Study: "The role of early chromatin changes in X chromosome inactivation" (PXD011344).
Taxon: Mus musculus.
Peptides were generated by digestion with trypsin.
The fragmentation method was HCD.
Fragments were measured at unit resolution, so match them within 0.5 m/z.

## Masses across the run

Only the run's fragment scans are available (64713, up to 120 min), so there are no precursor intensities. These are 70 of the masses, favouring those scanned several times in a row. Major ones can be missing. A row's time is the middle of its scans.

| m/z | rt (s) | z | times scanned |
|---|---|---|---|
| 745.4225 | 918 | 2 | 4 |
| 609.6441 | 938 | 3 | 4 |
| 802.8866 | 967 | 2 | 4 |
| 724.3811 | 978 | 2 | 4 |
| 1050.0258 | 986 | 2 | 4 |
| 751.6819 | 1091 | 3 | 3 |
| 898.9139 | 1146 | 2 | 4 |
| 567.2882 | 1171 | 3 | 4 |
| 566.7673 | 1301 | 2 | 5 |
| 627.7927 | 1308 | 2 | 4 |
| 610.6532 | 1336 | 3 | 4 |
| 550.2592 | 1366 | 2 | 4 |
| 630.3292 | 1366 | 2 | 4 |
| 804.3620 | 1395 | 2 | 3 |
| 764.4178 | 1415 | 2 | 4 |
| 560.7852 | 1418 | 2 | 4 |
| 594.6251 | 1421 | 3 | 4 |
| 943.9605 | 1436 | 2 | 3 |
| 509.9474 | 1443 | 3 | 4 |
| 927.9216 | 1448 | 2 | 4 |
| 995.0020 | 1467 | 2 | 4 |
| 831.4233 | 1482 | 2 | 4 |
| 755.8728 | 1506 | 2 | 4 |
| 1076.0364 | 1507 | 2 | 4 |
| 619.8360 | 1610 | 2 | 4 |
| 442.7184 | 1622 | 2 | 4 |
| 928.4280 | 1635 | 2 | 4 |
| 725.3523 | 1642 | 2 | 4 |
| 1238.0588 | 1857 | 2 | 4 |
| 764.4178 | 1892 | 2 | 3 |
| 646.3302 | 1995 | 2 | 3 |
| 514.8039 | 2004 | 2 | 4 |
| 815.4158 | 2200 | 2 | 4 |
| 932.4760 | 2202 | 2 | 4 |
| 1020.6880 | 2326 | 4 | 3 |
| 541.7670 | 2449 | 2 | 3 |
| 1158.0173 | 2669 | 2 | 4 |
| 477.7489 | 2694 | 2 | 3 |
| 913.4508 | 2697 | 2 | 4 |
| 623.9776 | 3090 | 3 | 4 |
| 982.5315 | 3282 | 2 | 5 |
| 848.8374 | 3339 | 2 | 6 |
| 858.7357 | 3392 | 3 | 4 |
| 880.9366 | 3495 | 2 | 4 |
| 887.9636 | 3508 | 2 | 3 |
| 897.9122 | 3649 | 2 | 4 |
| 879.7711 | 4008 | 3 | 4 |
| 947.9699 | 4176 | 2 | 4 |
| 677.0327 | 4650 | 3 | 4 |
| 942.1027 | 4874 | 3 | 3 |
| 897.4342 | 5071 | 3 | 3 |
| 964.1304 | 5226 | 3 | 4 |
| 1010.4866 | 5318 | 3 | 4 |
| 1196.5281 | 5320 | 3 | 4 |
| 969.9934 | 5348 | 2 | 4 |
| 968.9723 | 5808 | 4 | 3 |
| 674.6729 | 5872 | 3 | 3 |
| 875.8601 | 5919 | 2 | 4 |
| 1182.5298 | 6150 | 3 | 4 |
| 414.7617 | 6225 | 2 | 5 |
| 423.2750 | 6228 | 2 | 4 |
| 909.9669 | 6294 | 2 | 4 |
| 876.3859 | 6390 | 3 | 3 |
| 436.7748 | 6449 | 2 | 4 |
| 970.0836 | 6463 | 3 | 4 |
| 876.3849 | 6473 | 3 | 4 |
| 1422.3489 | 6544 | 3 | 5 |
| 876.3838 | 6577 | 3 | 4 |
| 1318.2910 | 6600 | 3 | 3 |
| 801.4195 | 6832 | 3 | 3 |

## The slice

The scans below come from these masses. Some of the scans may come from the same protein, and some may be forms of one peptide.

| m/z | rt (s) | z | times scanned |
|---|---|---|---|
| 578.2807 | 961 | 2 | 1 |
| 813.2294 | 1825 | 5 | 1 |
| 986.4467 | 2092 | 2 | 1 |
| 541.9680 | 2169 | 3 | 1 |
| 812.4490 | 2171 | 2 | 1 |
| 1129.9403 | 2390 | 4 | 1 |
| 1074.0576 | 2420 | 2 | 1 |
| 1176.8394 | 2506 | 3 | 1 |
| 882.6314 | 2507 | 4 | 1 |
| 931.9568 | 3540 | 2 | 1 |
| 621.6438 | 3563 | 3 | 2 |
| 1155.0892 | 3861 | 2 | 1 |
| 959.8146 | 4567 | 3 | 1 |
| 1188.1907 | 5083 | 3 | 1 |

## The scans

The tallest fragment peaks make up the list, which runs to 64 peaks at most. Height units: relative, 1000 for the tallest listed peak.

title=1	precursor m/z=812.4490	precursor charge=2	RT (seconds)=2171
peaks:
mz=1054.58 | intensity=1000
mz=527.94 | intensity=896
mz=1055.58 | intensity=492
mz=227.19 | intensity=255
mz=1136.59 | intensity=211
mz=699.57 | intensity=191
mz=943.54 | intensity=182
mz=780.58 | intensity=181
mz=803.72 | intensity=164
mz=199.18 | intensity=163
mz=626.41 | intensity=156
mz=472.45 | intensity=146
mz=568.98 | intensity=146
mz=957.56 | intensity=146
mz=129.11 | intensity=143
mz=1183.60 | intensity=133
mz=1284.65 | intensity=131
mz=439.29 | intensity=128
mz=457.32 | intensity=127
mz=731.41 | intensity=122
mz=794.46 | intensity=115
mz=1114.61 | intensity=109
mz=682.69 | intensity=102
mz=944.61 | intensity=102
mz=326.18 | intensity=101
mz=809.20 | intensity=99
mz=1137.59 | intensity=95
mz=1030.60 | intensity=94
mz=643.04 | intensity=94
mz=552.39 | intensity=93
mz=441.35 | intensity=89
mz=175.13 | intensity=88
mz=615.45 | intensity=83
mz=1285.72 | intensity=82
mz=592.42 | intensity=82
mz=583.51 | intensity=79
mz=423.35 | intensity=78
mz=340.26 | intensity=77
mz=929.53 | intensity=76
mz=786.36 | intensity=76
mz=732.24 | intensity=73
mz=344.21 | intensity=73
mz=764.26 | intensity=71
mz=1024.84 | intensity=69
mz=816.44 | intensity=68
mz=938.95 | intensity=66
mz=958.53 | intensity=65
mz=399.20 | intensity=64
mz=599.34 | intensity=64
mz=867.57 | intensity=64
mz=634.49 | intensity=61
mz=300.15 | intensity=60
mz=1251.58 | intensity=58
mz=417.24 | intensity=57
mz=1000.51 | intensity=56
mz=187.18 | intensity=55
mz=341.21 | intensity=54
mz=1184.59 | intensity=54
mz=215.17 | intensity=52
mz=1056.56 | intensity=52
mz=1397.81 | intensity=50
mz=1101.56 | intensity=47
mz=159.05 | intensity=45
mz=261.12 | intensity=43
Proposed peptides:
1. ILLTEPPMNPTKNR (0.99)
From: Actin-related protein 2 (Actr2, P61161)
Peak assignments:
175.13 y1+
199.18 a2+
227.19 b2+
340.26 b3+
399.20 y3-H2O+
417.24 y3+
423.35 b4-H2O+
441.35 b4+
527.94 y9++
552.39 b5-H2O+
592.42 y10++
615.45 y5+
643.04 y11++
699.57 y12++
803.72 precursor-H2O++
867.57 a8+
957.56 y8+
958.53 y8+ 13C
1054.58 y9+
1055.58 y9+ 13C
1183.60 y10+
1184.59 y10+ 13C
1284.65 y11+
1285.72 y11+ 13C
1397.81 y12+

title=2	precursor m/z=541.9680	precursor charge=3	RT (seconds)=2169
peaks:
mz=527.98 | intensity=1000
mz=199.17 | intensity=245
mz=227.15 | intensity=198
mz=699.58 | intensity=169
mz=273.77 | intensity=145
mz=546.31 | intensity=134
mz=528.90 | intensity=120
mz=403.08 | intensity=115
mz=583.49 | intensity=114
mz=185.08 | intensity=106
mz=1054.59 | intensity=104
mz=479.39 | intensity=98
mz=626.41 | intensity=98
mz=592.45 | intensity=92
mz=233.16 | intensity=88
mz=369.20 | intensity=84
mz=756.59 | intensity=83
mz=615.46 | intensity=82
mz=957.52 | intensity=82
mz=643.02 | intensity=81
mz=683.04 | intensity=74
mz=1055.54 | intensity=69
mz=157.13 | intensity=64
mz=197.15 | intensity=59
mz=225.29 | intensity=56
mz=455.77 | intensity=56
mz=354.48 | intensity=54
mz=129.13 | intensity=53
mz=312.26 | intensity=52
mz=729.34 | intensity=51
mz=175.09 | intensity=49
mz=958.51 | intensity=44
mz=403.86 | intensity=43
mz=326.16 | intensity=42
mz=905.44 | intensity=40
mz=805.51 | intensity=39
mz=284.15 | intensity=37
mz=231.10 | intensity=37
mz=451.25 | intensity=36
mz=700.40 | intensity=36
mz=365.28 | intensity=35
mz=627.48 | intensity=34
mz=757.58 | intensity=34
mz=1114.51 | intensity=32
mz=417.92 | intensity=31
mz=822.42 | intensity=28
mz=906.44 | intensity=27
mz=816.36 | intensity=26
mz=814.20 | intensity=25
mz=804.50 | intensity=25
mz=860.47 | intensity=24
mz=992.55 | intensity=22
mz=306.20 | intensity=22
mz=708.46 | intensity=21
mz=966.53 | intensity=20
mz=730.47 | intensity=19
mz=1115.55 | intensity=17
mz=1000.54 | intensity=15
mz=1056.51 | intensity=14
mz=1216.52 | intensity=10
The same neutral mass as scan 1, at another charge and at about the same time. Recurring here: scan 1's y1+, y5+, y8+, y9+, y9++, y10++, y11++ and y12++.
Proposed peptides:
1. ILLTEPPMNPTKNR (0.99)
From: Actin-related protein 2 (Actr2, P61161)
Peak assignments:
157.13 y1-H2O+
175.09 y1+
199.17 a2+
227.15 b2+
312.26 a3+
365.28 y6++
479.39 y8++
527.98 y9++
583.49 y10-H2O++
592.45 y10++
615.46 y5+
643.02 y11++
699.58 y12++
729.34 y6+
730.47 y6+ 13C
860.47 y7+
957.52 y8+
958.51 y8+ 13C
992.55 b9-NH3+
1054.59 y9+
1055.54 y9+ 13C

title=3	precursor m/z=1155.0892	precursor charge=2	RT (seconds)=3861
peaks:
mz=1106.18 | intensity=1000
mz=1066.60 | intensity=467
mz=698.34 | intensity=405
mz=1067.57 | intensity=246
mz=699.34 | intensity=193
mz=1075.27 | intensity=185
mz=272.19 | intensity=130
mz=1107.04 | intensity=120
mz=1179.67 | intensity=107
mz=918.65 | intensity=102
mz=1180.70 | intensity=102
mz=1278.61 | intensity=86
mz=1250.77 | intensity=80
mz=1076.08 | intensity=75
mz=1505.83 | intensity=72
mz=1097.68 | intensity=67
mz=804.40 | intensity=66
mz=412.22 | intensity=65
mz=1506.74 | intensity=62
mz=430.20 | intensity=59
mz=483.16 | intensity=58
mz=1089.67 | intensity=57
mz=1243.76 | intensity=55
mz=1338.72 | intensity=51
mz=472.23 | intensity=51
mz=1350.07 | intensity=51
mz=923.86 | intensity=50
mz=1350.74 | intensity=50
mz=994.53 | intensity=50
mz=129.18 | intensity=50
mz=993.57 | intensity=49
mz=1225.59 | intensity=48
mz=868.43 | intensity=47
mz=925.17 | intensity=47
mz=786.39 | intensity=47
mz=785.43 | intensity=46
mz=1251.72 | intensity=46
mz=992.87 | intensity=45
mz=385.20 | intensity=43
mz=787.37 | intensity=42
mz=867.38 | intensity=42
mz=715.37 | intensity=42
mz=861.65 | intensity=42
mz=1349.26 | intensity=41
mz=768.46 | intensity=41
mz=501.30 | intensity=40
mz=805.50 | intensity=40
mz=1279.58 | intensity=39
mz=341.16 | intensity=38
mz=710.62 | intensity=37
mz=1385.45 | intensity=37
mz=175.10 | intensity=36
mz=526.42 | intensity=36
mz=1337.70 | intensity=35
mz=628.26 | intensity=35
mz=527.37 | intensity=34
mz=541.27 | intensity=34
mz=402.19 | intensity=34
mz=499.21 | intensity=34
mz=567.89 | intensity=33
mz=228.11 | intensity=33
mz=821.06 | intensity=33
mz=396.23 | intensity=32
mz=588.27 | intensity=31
Proposed peptides:
1. ASSLAASESPASALPTGIPEAEPR (0.99)
From: NHS-like protein 3 (Nhsl3, A2A7S8)
Peak assignments:
175.10 y1+
228.11 b3-H2O+
272.19 y2+
341.16 b4-H2O+
402.19 a5+
412.22 b5-H2O+
430.20 b5+
472.23 y4+
501.30 b6+
588.27 b7+
698.34 y6+
786.39 b9-H2O+
804.40 b9+
805.50 b9+ 13C
861.65 y17++
868.43 y8+
1066.60 y10+
1067.57 y10+ 13C
1179.67 y11+
1225.59 b14-H2O+
1243.76 b14+
1250.77 y12+
1251.72 y12+ 13C
1337.70 y13+
1505.83 y15+
1506.74 y15+ 13C

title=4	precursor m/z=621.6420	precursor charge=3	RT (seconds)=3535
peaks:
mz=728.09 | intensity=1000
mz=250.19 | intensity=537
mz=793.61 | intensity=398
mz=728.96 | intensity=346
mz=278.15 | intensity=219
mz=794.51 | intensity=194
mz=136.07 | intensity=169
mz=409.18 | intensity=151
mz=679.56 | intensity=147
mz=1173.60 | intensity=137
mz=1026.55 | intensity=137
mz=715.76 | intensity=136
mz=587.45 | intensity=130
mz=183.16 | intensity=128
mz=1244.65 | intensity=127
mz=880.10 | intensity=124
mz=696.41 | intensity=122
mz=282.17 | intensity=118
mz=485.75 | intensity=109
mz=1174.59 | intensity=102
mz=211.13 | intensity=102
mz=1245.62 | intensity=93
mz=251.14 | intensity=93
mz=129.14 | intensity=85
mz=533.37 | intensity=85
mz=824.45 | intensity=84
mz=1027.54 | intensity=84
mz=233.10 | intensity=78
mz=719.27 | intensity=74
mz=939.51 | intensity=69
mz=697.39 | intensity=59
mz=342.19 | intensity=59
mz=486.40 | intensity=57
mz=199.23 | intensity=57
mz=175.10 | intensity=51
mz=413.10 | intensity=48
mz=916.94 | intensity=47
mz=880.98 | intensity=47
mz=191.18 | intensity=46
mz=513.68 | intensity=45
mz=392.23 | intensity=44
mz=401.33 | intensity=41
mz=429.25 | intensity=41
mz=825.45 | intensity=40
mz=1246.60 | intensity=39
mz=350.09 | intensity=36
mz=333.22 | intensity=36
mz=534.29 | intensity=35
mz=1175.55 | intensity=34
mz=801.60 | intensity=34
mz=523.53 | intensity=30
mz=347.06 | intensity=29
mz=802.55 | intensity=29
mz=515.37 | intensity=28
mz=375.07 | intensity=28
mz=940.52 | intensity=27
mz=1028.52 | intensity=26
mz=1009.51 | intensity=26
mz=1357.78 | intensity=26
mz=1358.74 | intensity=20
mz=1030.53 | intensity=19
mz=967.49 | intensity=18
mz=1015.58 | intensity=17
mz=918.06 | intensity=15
Proposed peptides:
1. NYMPLAFSDKYSLGTR (0.99)
From: Isoform 2 of Dynactin subunit 4 (Dctn4, Q8CBY8-2)
Peak assignments:
136.07 Imm-Y
175.10 y1+
250.19 a2+
278.15 b2+
333.22 y3+
409.18 b3+
429.25 y4-NH3+
485.75 y13+++
513.68 y9++
515.37 y5-H2O+
533.37 y5+
534.29 y5+ 13C
587.45 y10++
679.56 y12++
696.41 y6+
697.39 y6+ 13C
728.09 y13++
793.61 y14++
824.45 y7+
825.45 y7+ 13C
939.51 y8+
940.52 y8+ 13C
1009.51 y9-NH3+
1026.55 y9+
1027.54 y9+ 13C
1173.60 y10+
1174.59 y10+ 13C
1244.65 y11+
1245.62 y11+ 13C
1357.78 y12+
1358.74 y12+ 13C

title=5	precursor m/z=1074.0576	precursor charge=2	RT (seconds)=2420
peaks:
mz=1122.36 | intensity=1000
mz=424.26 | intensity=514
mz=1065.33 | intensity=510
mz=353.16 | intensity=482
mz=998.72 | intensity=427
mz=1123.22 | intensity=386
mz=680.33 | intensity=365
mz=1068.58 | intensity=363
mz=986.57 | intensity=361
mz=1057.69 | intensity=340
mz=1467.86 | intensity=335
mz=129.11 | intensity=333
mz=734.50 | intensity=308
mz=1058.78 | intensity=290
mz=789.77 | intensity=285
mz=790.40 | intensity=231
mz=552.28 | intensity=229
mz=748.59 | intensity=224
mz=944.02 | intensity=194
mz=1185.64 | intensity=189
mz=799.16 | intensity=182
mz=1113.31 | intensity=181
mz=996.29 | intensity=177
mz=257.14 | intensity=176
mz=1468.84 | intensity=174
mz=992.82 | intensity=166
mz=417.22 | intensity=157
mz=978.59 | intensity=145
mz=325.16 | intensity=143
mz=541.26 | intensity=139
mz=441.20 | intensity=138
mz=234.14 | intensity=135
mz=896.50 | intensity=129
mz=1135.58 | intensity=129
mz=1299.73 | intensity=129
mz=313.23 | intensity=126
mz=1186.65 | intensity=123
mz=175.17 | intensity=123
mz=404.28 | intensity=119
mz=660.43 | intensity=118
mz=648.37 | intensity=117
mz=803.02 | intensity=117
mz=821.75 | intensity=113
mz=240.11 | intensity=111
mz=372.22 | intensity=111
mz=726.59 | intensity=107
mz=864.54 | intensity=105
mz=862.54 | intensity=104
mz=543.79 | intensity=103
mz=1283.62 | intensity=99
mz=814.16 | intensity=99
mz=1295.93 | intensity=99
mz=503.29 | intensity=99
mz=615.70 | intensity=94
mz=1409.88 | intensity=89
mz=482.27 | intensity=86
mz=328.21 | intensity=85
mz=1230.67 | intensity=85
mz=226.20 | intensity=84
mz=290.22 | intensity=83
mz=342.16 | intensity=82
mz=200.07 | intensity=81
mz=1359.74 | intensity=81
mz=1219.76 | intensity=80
Proposed peptides:
1. (-17.03)-QQLAQQPANGAAPLKEDAVSK (0.99)
From: 28S rRNA (cytosine-C(5))-methyltransferase (Nop2, Q922K7)
Peak assignments:
129.11 y1-H2O+
234.14 y2+
240.11 b2+
325.16 a3+
353.16 b3+
404.28 y4+
424.26 b4+
552.28 b5+
648.37 y6+
680.33 b6+
734.50 y15++
862.54 y17++
986.57 y9+
1057.69 y10+
1058.78 y10+ 13C
1065.33 precursor-H2O++
1185.64 y12+
1186.65 y12+ 13C
1230.67 a13+
1299.73 y13+
1467.86 y15+
1468.84 y15+ 13C

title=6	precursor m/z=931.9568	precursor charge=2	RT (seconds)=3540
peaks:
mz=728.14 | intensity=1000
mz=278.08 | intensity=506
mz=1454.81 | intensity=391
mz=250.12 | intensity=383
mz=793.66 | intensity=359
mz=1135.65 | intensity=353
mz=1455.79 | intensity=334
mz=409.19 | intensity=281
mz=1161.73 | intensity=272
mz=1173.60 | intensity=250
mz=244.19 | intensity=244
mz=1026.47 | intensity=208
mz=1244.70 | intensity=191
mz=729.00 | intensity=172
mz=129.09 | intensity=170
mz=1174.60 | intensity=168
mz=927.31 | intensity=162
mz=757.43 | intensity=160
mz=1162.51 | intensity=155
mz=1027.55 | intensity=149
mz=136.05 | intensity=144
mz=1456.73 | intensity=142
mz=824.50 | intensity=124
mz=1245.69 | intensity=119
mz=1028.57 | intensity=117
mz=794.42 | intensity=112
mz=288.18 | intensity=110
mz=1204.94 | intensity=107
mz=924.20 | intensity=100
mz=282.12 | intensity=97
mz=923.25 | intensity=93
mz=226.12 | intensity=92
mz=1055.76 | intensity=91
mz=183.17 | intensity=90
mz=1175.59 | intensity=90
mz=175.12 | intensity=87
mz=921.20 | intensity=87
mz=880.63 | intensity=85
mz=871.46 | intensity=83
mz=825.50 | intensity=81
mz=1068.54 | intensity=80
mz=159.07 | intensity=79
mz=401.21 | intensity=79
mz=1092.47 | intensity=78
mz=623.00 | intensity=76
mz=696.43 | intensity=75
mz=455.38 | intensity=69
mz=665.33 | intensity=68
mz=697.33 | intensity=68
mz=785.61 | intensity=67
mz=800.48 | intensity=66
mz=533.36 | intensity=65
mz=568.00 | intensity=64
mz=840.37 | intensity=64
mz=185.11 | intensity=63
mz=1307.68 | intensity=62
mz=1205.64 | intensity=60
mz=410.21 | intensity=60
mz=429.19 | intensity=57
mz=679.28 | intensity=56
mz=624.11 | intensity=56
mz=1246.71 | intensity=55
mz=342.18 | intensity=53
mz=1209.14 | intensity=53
Same neutral mass as scan 4, in a different charge state and at about the same time. The peaks in common include that scan's y5+, y6+, y7+, y9+, y10+, y11+, y13++ and y14++.
Proposed peptides:
1. NYMPLAFSDKYSLGTR (0.99)
From: Isoform 2 of Dynactin subunit 4 (Dctn4, Q8CBY8-2)
Peak assignments:
136.05 Imm-Y
175.12 y1+
250.12 a2+
278.08 b2+
409.19 b3+
410.21 b3+ 13C
429.19 y4-NH3+
533.36 y5+
623.00 y11++
696.43 y6+
728.14 y13++
793.66 y14++
824.50 y7+
825.50 y7+ 13C
923.25 precursor-H2O++
1026.47 y9+
1027.55 y9+ 13C
1173.60 y10+
1174.60 y10+ 13C
1244.70 y11+
1245.69 y11+ 13C
1454.81 y13+
1455.79 y13+ 13C

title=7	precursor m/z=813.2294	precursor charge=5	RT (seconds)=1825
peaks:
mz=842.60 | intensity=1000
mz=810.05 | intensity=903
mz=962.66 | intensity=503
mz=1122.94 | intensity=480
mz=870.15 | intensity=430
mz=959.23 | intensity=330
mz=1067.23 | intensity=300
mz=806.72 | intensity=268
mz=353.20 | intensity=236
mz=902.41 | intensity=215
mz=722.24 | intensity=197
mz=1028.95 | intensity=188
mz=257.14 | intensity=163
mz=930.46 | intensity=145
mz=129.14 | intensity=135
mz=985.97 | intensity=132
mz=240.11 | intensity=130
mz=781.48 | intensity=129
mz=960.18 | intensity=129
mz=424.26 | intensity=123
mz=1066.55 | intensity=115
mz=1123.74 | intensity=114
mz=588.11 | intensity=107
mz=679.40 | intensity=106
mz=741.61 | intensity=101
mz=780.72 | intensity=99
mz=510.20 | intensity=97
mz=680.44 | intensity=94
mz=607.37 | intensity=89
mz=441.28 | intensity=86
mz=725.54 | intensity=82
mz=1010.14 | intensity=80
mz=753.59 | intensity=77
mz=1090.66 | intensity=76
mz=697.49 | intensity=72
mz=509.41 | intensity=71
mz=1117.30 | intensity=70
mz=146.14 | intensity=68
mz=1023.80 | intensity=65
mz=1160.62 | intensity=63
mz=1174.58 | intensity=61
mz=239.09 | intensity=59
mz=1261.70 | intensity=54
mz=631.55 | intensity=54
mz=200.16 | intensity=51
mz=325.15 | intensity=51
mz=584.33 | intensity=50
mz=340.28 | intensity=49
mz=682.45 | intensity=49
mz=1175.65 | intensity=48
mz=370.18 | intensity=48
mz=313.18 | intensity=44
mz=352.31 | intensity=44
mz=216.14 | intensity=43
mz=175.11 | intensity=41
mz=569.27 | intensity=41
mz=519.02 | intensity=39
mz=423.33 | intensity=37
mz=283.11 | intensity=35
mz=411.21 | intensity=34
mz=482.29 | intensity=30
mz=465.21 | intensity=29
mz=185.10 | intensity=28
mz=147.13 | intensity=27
Proposed peptides:
1. QQLAQQPANGAAPLKEDAVSKGPSAPFVSPHSSTRPPPAK (0.90)
From: 28S rRNA (cytosine-C(5))-methyltransferase (Nop2, Q922K7)
Peak assignments:
129.14 y1-H2O+ or b2++
200.16 y2-H2O+
239.09 b2-H2O+
240.11 b2-NH3+
257.14 b2+
352.31 b3-H2O+
353.20 b3-NH3+
370.18 b3+
423.33 b4-H2O+
424.26 b4-NH3+
441.28 b4+
509.41 y5+
569.27 b5+
588.11 y11++
631.55 y12++
679.40 b6-H2O+
697.49 b6+
806.72 y24+++
930.46 y18++
959.23 y19++
962.66 y28+++ or b9-NH3+
985.97 y29+++
1028.95 y31+++
1066.55 y21++
1122.94 y34+++
1160.62 b12-H2O+
1174.58 y11+
1175.65 y11+ 13C
1261.70 y12+

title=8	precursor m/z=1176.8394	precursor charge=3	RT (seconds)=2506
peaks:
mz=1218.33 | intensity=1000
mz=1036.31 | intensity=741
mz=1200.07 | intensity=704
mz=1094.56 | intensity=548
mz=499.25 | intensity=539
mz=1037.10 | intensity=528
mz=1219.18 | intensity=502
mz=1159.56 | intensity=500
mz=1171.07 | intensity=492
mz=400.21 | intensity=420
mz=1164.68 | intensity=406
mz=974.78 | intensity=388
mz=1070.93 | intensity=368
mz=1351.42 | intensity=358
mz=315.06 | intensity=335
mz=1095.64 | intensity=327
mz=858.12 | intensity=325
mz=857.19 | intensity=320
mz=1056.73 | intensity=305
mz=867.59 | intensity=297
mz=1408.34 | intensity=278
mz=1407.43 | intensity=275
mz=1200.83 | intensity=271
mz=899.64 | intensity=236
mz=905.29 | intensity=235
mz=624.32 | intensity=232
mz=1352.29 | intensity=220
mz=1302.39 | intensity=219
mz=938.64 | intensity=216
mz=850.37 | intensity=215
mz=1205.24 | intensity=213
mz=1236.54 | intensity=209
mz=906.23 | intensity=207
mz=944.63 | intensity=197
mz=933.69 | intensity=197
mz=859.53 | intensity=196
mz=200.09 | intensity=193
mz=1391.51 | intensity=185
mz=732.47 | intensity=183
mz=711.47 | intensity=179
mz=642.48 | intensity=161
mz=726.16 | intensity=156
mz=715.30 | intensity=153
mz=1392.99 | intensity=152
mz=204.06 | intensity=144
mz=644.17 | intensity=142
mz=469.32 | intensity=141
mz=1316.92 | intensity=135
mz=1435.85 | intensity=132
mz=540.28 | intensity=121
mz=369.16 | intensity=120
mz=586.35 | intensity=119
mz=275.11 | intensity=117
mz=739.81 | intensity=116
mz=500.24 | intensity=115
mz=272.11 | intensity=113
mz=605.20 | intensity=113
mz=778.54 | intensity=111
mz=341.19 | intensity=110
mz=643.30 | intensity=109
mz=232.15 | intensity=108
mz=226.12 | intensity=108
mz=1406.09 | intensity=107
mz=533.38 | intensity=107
Proposed peptides:
1. AQDATAGVLWNEEDTDEDEDDDGVSPESHPRK selected as M+1 (0.85)
From: 28S rRNA (cytosine-C(5))-methyltransferase (Nop2, Q922K7)
Peak assignments:
200.09 b2+
315.06 b3+
369.16 b4-NH3+
400.21 y3+
469.32 y8++ or b5-H2O+
540.28 b6-H2O+
624.32 y5+
715.30 y19+++
850.37 y7+
1036.31 y9+
1218.33 b22++
1351.42 y23++
1407.43 y24++

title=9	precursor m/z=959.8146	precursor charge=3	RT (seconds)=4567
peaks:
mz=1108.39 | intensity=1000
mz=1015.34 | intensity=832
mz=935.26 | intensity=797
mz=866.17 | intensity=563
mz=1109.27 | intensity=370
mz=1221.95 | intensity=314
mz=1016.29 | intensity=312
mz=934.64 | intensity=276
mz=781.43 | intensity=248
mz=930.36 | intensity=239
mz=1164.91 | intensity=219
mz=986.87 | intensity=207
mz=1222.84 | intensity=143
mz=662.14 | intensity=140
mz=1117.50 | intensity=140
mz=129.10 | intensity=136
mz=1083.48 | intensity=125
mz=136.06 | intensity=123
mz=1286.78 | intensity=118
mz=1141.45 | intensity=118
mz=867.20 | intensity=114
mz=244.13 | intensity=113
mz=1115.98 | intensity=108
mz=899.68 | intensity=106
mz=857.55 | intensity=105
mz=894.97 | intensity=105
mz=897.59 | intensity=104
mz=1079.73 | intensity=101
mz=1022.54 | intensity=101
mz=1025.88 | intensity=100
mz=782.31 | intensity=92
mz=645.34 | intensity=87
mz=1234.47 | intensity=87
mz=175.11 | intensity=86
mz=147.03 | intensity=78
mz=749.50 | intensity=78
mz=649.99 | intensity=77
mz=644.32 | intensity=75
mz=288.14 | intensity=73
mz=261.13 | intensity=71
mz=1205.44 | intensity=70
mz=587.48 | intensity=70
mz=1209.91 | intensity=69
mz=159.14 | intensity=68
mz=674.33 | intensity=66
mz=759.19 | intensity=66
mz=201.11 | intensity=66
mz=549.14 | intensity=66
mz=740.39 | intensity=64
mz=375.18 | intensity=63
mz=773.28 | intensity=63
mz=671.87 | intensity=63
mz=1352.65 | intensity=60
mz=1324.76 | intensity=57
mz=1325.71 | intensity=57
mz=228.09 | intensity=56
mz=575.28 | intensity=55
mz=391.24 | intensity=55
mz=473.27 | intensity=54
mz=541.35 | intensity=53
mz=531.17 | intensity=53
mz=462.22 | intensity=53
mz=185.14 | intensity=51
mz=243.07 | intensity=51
Proposed peptides:
1. SSMENLWGLQ(+0.98)PRPSASLLQPTASYSR (0.85)
From: E3 ubiquitin-protein ligase TRIM37 (Trim37, Q6PCX9)
Peak assignments:
136.06 Imm-Y
147.03 a2+
159.14 Imm-W
175.11 y1+ or b2+
244.13 y2-H2O+
288.14 b3-H2O+
391.24 y7++
531.17 b5-H2O+
549.14 b5+
644.32 b6-H2O+
645.34 b6-NH3+
662.14 b6+
740.39 b13-H2O++
749.50 b13++
781.43 y7+
782.31 y7+ 13C
866.17 y16++
930.36 y17++
986.87 y18++
1015.34 y19++
1022.54 y9+
1108.39 y20++
1117.50 y10-H2O+
1164.91 y21++
1221.95 y22++
1286.78 y23++

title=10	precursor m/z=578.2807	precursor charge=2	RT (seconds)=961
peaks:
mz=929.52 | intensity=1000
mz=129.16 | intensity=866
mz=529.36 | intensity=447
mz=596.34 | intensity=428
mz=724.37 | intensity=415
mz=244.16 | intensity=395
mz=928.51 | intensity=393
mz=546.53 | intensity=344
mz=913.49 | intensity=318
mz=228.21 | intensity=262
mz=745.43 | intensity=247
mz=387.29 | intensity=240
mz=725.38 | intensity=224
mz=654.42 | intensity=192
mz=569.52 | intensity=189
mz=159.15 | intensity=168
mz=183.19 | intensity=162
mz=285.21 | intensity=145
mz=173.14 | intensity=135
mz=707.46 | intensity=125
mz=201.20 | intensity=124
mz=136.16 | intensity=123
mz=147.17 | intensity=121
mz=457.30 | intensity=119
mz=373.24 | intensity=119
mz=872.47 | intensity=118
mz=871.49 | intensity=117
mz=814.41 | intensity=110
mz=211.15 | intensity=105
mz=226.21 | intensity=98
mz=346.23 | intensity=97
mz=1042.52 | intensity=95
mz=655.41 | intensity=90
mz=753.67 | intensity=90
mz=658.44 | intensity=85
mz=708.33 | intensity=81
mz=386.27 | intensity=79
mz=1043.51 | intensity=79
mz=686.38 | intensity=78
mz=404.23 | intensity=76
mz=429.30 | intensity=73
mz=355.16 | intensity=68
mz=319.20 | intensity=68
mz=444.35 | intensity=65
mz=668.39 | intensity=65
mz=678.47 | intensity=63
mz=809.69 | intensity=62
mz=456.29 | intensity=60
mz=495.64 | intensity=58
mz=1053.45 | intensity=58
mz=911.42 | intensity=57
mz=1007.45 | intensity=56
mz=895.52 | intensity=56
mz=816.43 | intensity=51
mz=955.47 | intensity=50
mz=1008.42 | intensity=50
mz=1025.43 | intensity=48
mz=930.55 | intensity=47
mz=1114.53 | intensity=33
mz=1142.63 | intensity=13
Proposed peptides:
1. LNGFQSYNGR (0.99)
From: Apoptosis-stimulating of p53 protein 1 (Ppp1r13b, Q62415)
Peak assignments:
136.16 Imm-Y
211.15 b2-NH3+
228.21 b2+
285.21 b3+
346.23 y3+
404.23 a4+
569.52 precursor-H2O++
596.34 y5+
707.46 y6-NH3+
724.37 y6+
725.38 y6+ 13C
871.49 y7+
911.42 y8-NH3+
928.51 y8+
1025.43 y9-NH3+
1042.52 y9+
1043.51 y9+ 13C

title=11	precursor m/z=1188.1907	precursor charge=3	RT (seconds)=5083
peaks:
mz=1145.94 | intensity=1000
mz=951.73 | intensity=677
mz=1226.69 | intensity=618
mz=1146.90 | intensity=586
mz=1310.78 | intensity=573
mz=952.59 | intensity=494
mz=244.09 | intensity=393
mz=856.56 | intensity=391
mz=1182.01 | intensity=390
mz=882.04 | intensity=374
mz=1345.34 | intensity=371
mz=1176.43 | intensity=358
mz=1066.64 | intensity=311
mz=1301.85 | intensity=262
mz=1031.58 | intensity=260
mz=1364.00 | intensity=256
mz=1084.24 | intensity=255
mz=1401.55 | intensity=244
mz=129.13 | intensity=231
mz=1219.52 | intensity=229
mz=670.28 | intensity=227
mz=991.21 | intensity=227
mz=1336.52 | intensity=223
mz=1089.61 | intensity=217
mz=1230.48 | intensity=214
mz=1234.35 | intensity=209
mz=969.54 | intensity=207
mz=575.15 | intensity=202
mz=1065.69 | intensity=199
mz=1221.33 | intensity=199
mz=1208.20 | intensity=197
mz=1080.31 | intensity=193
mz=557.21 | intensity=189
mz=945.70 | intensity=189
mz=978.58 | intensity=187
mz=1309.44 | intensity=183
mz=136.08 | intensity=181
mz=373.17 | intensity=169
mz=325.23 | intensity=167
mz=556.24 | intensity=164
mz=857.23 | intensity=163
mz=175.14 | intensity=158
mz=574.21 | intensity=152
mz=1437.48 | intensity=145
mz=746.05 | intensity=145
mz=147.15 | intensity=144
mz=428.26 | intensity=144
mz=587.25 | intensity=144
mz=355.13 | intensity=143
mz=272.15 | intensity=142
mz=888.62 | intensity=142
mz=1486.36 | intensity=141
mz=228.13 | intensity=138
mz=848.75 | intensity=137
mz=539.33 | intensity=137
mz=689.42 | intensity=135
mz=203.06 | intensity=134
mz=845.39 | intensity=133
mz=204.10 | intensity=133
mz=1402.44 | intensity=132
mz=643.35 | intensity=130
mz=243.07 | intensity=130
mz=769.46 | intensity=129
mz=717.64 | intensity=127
Proposed peptides:
1. TTSTSNPSS(+79.97)PAPDWYKDFVTDTDAEVLEHSGK (0.85)
2. TTSTSNPS(+79.97)SPAPDWYKDFVTDTDAEVLEHSGK (0.10)
From: Transcriptional regulator ATRX (Atrx, Q61687)
Peak assignments for the first candidate:
136.08 Imm-Y
147.15 y1+
175.14 a2+
203.06 b2+
272.15 b3-H2O+
373.17 b4-H2O+
428.26 y4+
557.21 y5+
574.21 b6-H2O+
575.15 b6-NH3+
670.28 y6+
689.42 b7+
769.46 y7+
845.39 b9-H3PO4+
882.04 y16++
945.70 y17++
969.54 y9+
991.21 y26+++
1084.24 y10+
1182.01 precursor-H2O+++
1226.69 y21++
1310.78 y23++
1345.34 y24-H3PO4++
1401.55 y13+
1402.44 y13+ 13C
1437.48 y25++ or y26-H3PO4++
1486.36 y26++

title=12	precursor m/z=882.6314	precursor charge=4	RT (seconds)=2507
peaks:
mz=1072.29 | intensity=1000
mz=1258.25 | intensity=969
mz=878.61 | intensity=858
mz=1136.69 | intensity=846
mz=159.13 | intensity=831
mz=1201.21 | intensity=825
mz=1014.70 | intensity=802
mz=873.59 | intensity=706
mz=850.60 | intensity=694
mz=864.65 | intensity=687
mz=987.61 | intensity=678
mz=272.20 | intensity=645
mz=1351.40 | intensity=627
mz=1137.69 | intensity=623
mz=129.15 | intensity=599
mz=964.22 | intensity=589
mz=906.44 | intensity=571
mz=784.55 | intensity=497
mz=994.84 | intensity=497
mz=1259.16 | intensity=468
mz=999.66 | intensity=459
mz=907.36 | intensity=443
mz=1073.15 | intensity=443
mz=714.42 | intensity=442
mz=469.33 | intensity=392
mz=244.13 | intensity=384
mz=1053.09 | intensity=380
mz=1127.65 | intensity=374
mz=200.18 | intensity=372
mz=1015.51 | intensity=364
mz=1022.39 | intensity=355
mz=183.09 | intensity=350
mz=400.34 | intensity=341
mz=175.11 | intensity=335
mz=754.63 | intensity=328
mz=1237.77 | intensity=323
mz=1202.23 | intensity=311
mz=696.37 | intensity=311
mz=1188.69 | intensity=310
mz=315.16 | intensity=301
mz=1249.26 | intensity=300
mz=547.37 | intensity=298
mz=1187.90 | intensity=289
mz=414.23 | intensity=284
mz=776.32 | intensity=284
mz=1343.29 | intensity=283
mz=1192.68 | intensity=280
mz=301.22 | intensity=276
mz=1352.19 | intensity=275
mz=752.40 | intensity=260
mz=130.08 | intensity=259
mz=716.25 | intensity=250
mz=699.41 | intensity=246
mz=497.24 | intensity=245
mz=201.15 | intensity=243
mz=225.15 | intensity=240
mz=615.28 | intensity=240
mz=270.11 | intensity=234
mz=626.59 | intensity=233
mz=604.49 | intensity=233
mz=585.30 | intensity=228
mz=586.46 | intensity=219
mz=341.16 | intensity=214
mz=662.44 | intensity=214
Proposed peptides:
1. AQDATAGVLWNEEDTDEDEDDDGVSPESHPRK (0.99)
From: 28S rRNA (cytosine-C(5))-methyltransferase (Nop2, Q922K7)
Peak assignments:
129.15 y1-H2O+
159.13 Imm-W
200.18 b2+
315.16 b3+
400.34 y3+
414.23 b9++
547.37 y10++
615.28 b7+
662.44 y12++
696.37 b8-H2O+
714.42 b8+
784.55 y14++
850.60 y7+
906.44 y16++
964.22 y17++
1014.70 y18++ or y27+++
1072.29 y19++
1127.65 b11+
1136.69 y20++
1201.21 y21++
1258.25 y22++
1351.40 y23++

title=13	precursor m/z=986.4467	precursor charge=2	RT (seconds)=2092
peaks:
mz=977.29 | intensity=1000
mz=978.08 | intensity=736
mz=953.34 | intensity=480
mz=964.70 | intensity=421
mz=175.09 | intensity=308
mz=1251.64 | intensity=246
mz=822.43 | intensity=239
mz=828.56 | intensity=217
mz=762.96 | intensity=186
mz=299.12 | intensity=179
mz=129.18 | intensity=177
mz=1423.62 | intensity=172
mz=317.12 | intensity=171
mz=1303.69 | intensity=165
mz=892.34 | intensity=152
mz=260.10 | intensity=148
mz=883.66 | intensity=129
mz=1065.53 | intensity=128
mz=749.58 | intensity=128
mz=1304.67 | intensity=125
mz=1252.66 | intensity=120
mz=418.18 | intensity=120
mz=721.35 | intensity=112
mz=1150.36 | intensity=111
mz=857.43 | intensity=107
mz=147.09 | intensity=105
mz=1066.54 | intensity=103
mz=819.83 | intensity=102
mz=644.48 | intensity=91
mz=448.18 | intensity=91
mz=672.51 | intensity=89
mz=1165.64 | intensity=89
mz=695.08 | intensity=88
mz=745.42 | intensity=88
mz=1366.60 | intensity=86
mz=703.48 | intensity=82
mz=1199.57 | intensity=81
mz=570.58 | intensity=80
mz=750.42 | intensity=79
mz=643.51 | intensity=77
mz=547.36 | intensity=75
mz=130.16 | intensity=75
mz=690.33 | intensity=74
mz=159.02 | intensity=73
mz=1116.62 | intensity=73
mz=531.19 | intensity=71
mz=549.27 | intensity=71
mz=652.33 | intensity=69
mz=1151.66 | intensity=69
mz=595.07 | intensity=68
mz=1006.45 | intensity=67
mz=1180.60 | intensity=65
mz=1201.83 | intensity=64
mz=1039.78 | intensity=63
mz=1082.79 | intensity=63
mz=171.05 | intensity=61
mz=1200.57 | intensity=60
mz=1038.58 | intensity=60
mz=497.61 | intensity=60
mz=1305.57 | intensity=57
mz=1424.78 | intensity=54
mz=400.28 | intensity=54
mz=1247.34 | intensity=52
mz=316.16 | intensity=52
Proposed peptides:
1. STQMTGDWKDSGMEGTLK (0.99)
From: Apoptosis-stimulating of p53 protein 1 (Ppp1r13b, Q62415)
Peak assignments:
129.18 y1-H2O+
147.09 y1+
159.02 Imm-W
171.05 b2-H2O+
260.10 y2+
299.12 b3-H2O+
317.12 b3+
400.28 y4-H2O+
418.18 y4+
448.18 b4+
531.19 b5-H2O+
547.36 y5+
549.27 b5+
703.48 y13-H2O++ or b7-H2O+
721.35 b7+
762.96 y14++
822.43 y8+
828.56 y15++
892.34 y16++
977.29 precursor-H2O++
1065.53 y10+
1066.54 y10+ 13C
1150.36 b10+
1251.64 y11+
1252.66 y11+ 13C
1366.60 y12+
1423.62 y13+
1424.78 y13+ 13C

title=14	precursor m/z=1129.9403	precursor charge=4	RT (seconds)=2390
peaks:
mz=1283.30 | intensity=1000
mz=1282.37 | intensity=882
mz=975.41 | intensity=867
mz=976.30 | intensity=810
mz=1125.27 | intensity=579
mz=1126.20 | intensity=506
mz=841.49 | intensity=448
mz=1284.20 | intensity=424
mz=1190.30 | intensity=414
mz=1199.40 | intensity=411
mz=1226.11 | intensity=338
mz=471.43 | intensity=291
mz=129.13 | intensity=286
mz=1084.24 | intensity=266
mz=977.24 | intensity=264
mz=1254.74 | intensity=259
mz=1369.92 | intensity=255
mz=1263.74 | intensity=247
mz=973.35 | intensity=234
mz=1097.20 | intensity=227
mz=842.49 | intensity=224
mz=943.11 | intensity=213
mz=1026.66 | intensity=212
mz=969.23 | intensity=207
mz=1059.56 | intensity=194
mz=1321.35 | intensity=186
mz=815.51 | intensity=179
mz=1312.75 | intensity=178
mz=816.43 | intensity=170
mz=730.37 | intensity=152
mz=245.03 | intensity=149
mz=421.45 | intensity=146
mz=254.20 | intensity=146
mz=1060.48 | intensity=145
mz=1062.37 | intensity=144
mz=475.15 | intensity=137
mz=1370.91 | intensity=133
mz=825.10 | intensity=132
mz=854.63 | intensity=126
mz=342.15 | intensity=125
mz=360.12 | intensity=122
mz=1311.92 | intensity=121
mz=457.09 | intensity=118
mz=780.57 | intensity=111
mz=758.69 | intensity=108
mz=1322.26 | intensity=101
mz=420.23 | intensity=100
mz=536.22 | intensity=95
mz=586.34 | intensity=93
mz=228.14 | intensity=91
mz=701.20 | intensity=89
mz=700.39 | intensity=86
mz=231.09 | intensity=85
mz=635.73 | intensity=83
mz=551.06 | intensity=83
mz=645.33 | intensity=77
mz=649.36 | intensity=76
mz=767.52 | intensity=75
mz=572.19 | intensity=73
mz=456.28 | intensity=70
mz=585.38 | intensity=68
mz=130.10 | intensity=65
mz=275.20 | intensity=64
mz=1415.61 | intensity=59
Proposed peptides:
1. YYM(+15.99)SDDISRDSDGMDEQCRWCAEGGNLICCDFCHNAFCK (0.25)
2. YYMSDDISRDSDGM(+15.99)DEQCRWCAEGGNLICCDFCHNAFCK (0.10)
From: Transcriptional regulator ATRX (Atrx, Q61687), if the peptide is right
Peak assignments for the first candidate:
129.13 y1-H2O+
360.12 y6++
456.28 b3-H2O+
585.38 y10-H2O++
969.23 y8+
973.35 b8-H2O+ or y18++
1084.24 y9+
1312.75 b34+++
1415.61 b24++

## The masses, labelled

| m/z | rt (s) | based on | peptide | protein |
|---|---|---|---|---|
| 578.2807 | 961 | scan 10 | LNGFQSYNGR | Ppp1r13b |
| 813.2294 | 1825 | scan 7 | QQLAQQPANGAAPLKEDAVSKGPSAPFVSPHSSTRPPPAK | Nop2 |
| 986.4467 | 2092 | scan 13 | STQMTGDWKDSGMEGTLK | Ppp1r13b |
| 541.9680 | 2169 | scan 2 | ILLTEPPMNPTKNR | Actr2 |
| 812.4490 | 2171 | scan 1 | ILLTEPPMNPTKNR | Actr2 |
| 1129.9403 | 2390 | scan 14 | YYM(+15.99)SDDISRDSDGMDEQCRWCAEGGNLICCDFCHNAFCK (only a guess) | Atrx, if the peptide is right |
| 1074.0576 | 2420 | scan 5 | (-17.03)-QQLAQQPANGAAPLKEDAVSK | Nop2 |
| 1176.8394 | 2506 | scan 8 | AQDATAGVLWNEEDTDEDEDDDGVSPESHPRK selected as M+1 | Nop2 |
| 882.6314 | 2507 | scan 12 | AQDATAGVLWNEEDTDEDEDDDGVSPESHPRK | Nop2 |
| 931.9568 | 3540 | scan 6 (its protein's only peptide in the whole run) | NYMPLAFSDKYSLGTR | Dctn4 (rests on one peptide) |
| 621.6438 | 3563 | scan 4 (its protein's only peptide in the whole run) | NYMPLAFSDKYSLGTR | Dctn4 (rests on one peptide) |
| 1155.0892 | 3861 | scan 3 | ASSLAASESPASALPTGIPEAEPR | Nhsl3 |
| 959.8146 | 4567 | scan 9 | SSMENLWGLQ(+0.98)PRPSASLLQPTASYSR | Trim37 |
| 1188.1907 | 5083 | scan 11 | TTSTSNPSS(+79.97)PAPDWYKDFVTDTDAEVLEHSGK (site uncertain) | Atrx |

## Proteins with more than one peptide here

- Scans 5, 7, 8 and 12: 3 peptides of 28S rRNA (cytosine-C(5))-methyltransferase (Nop2, Q922K7). These scans cover residues 155-186 and 739-778 of its 793 residues.
- Scans 10 and 13: 2 peptides of Apoptosis-stimulating of p53 protein 1 (Ppp1r13b, Q62415). These scans cover residues 250-259 and 401-418 of its 1087 residues.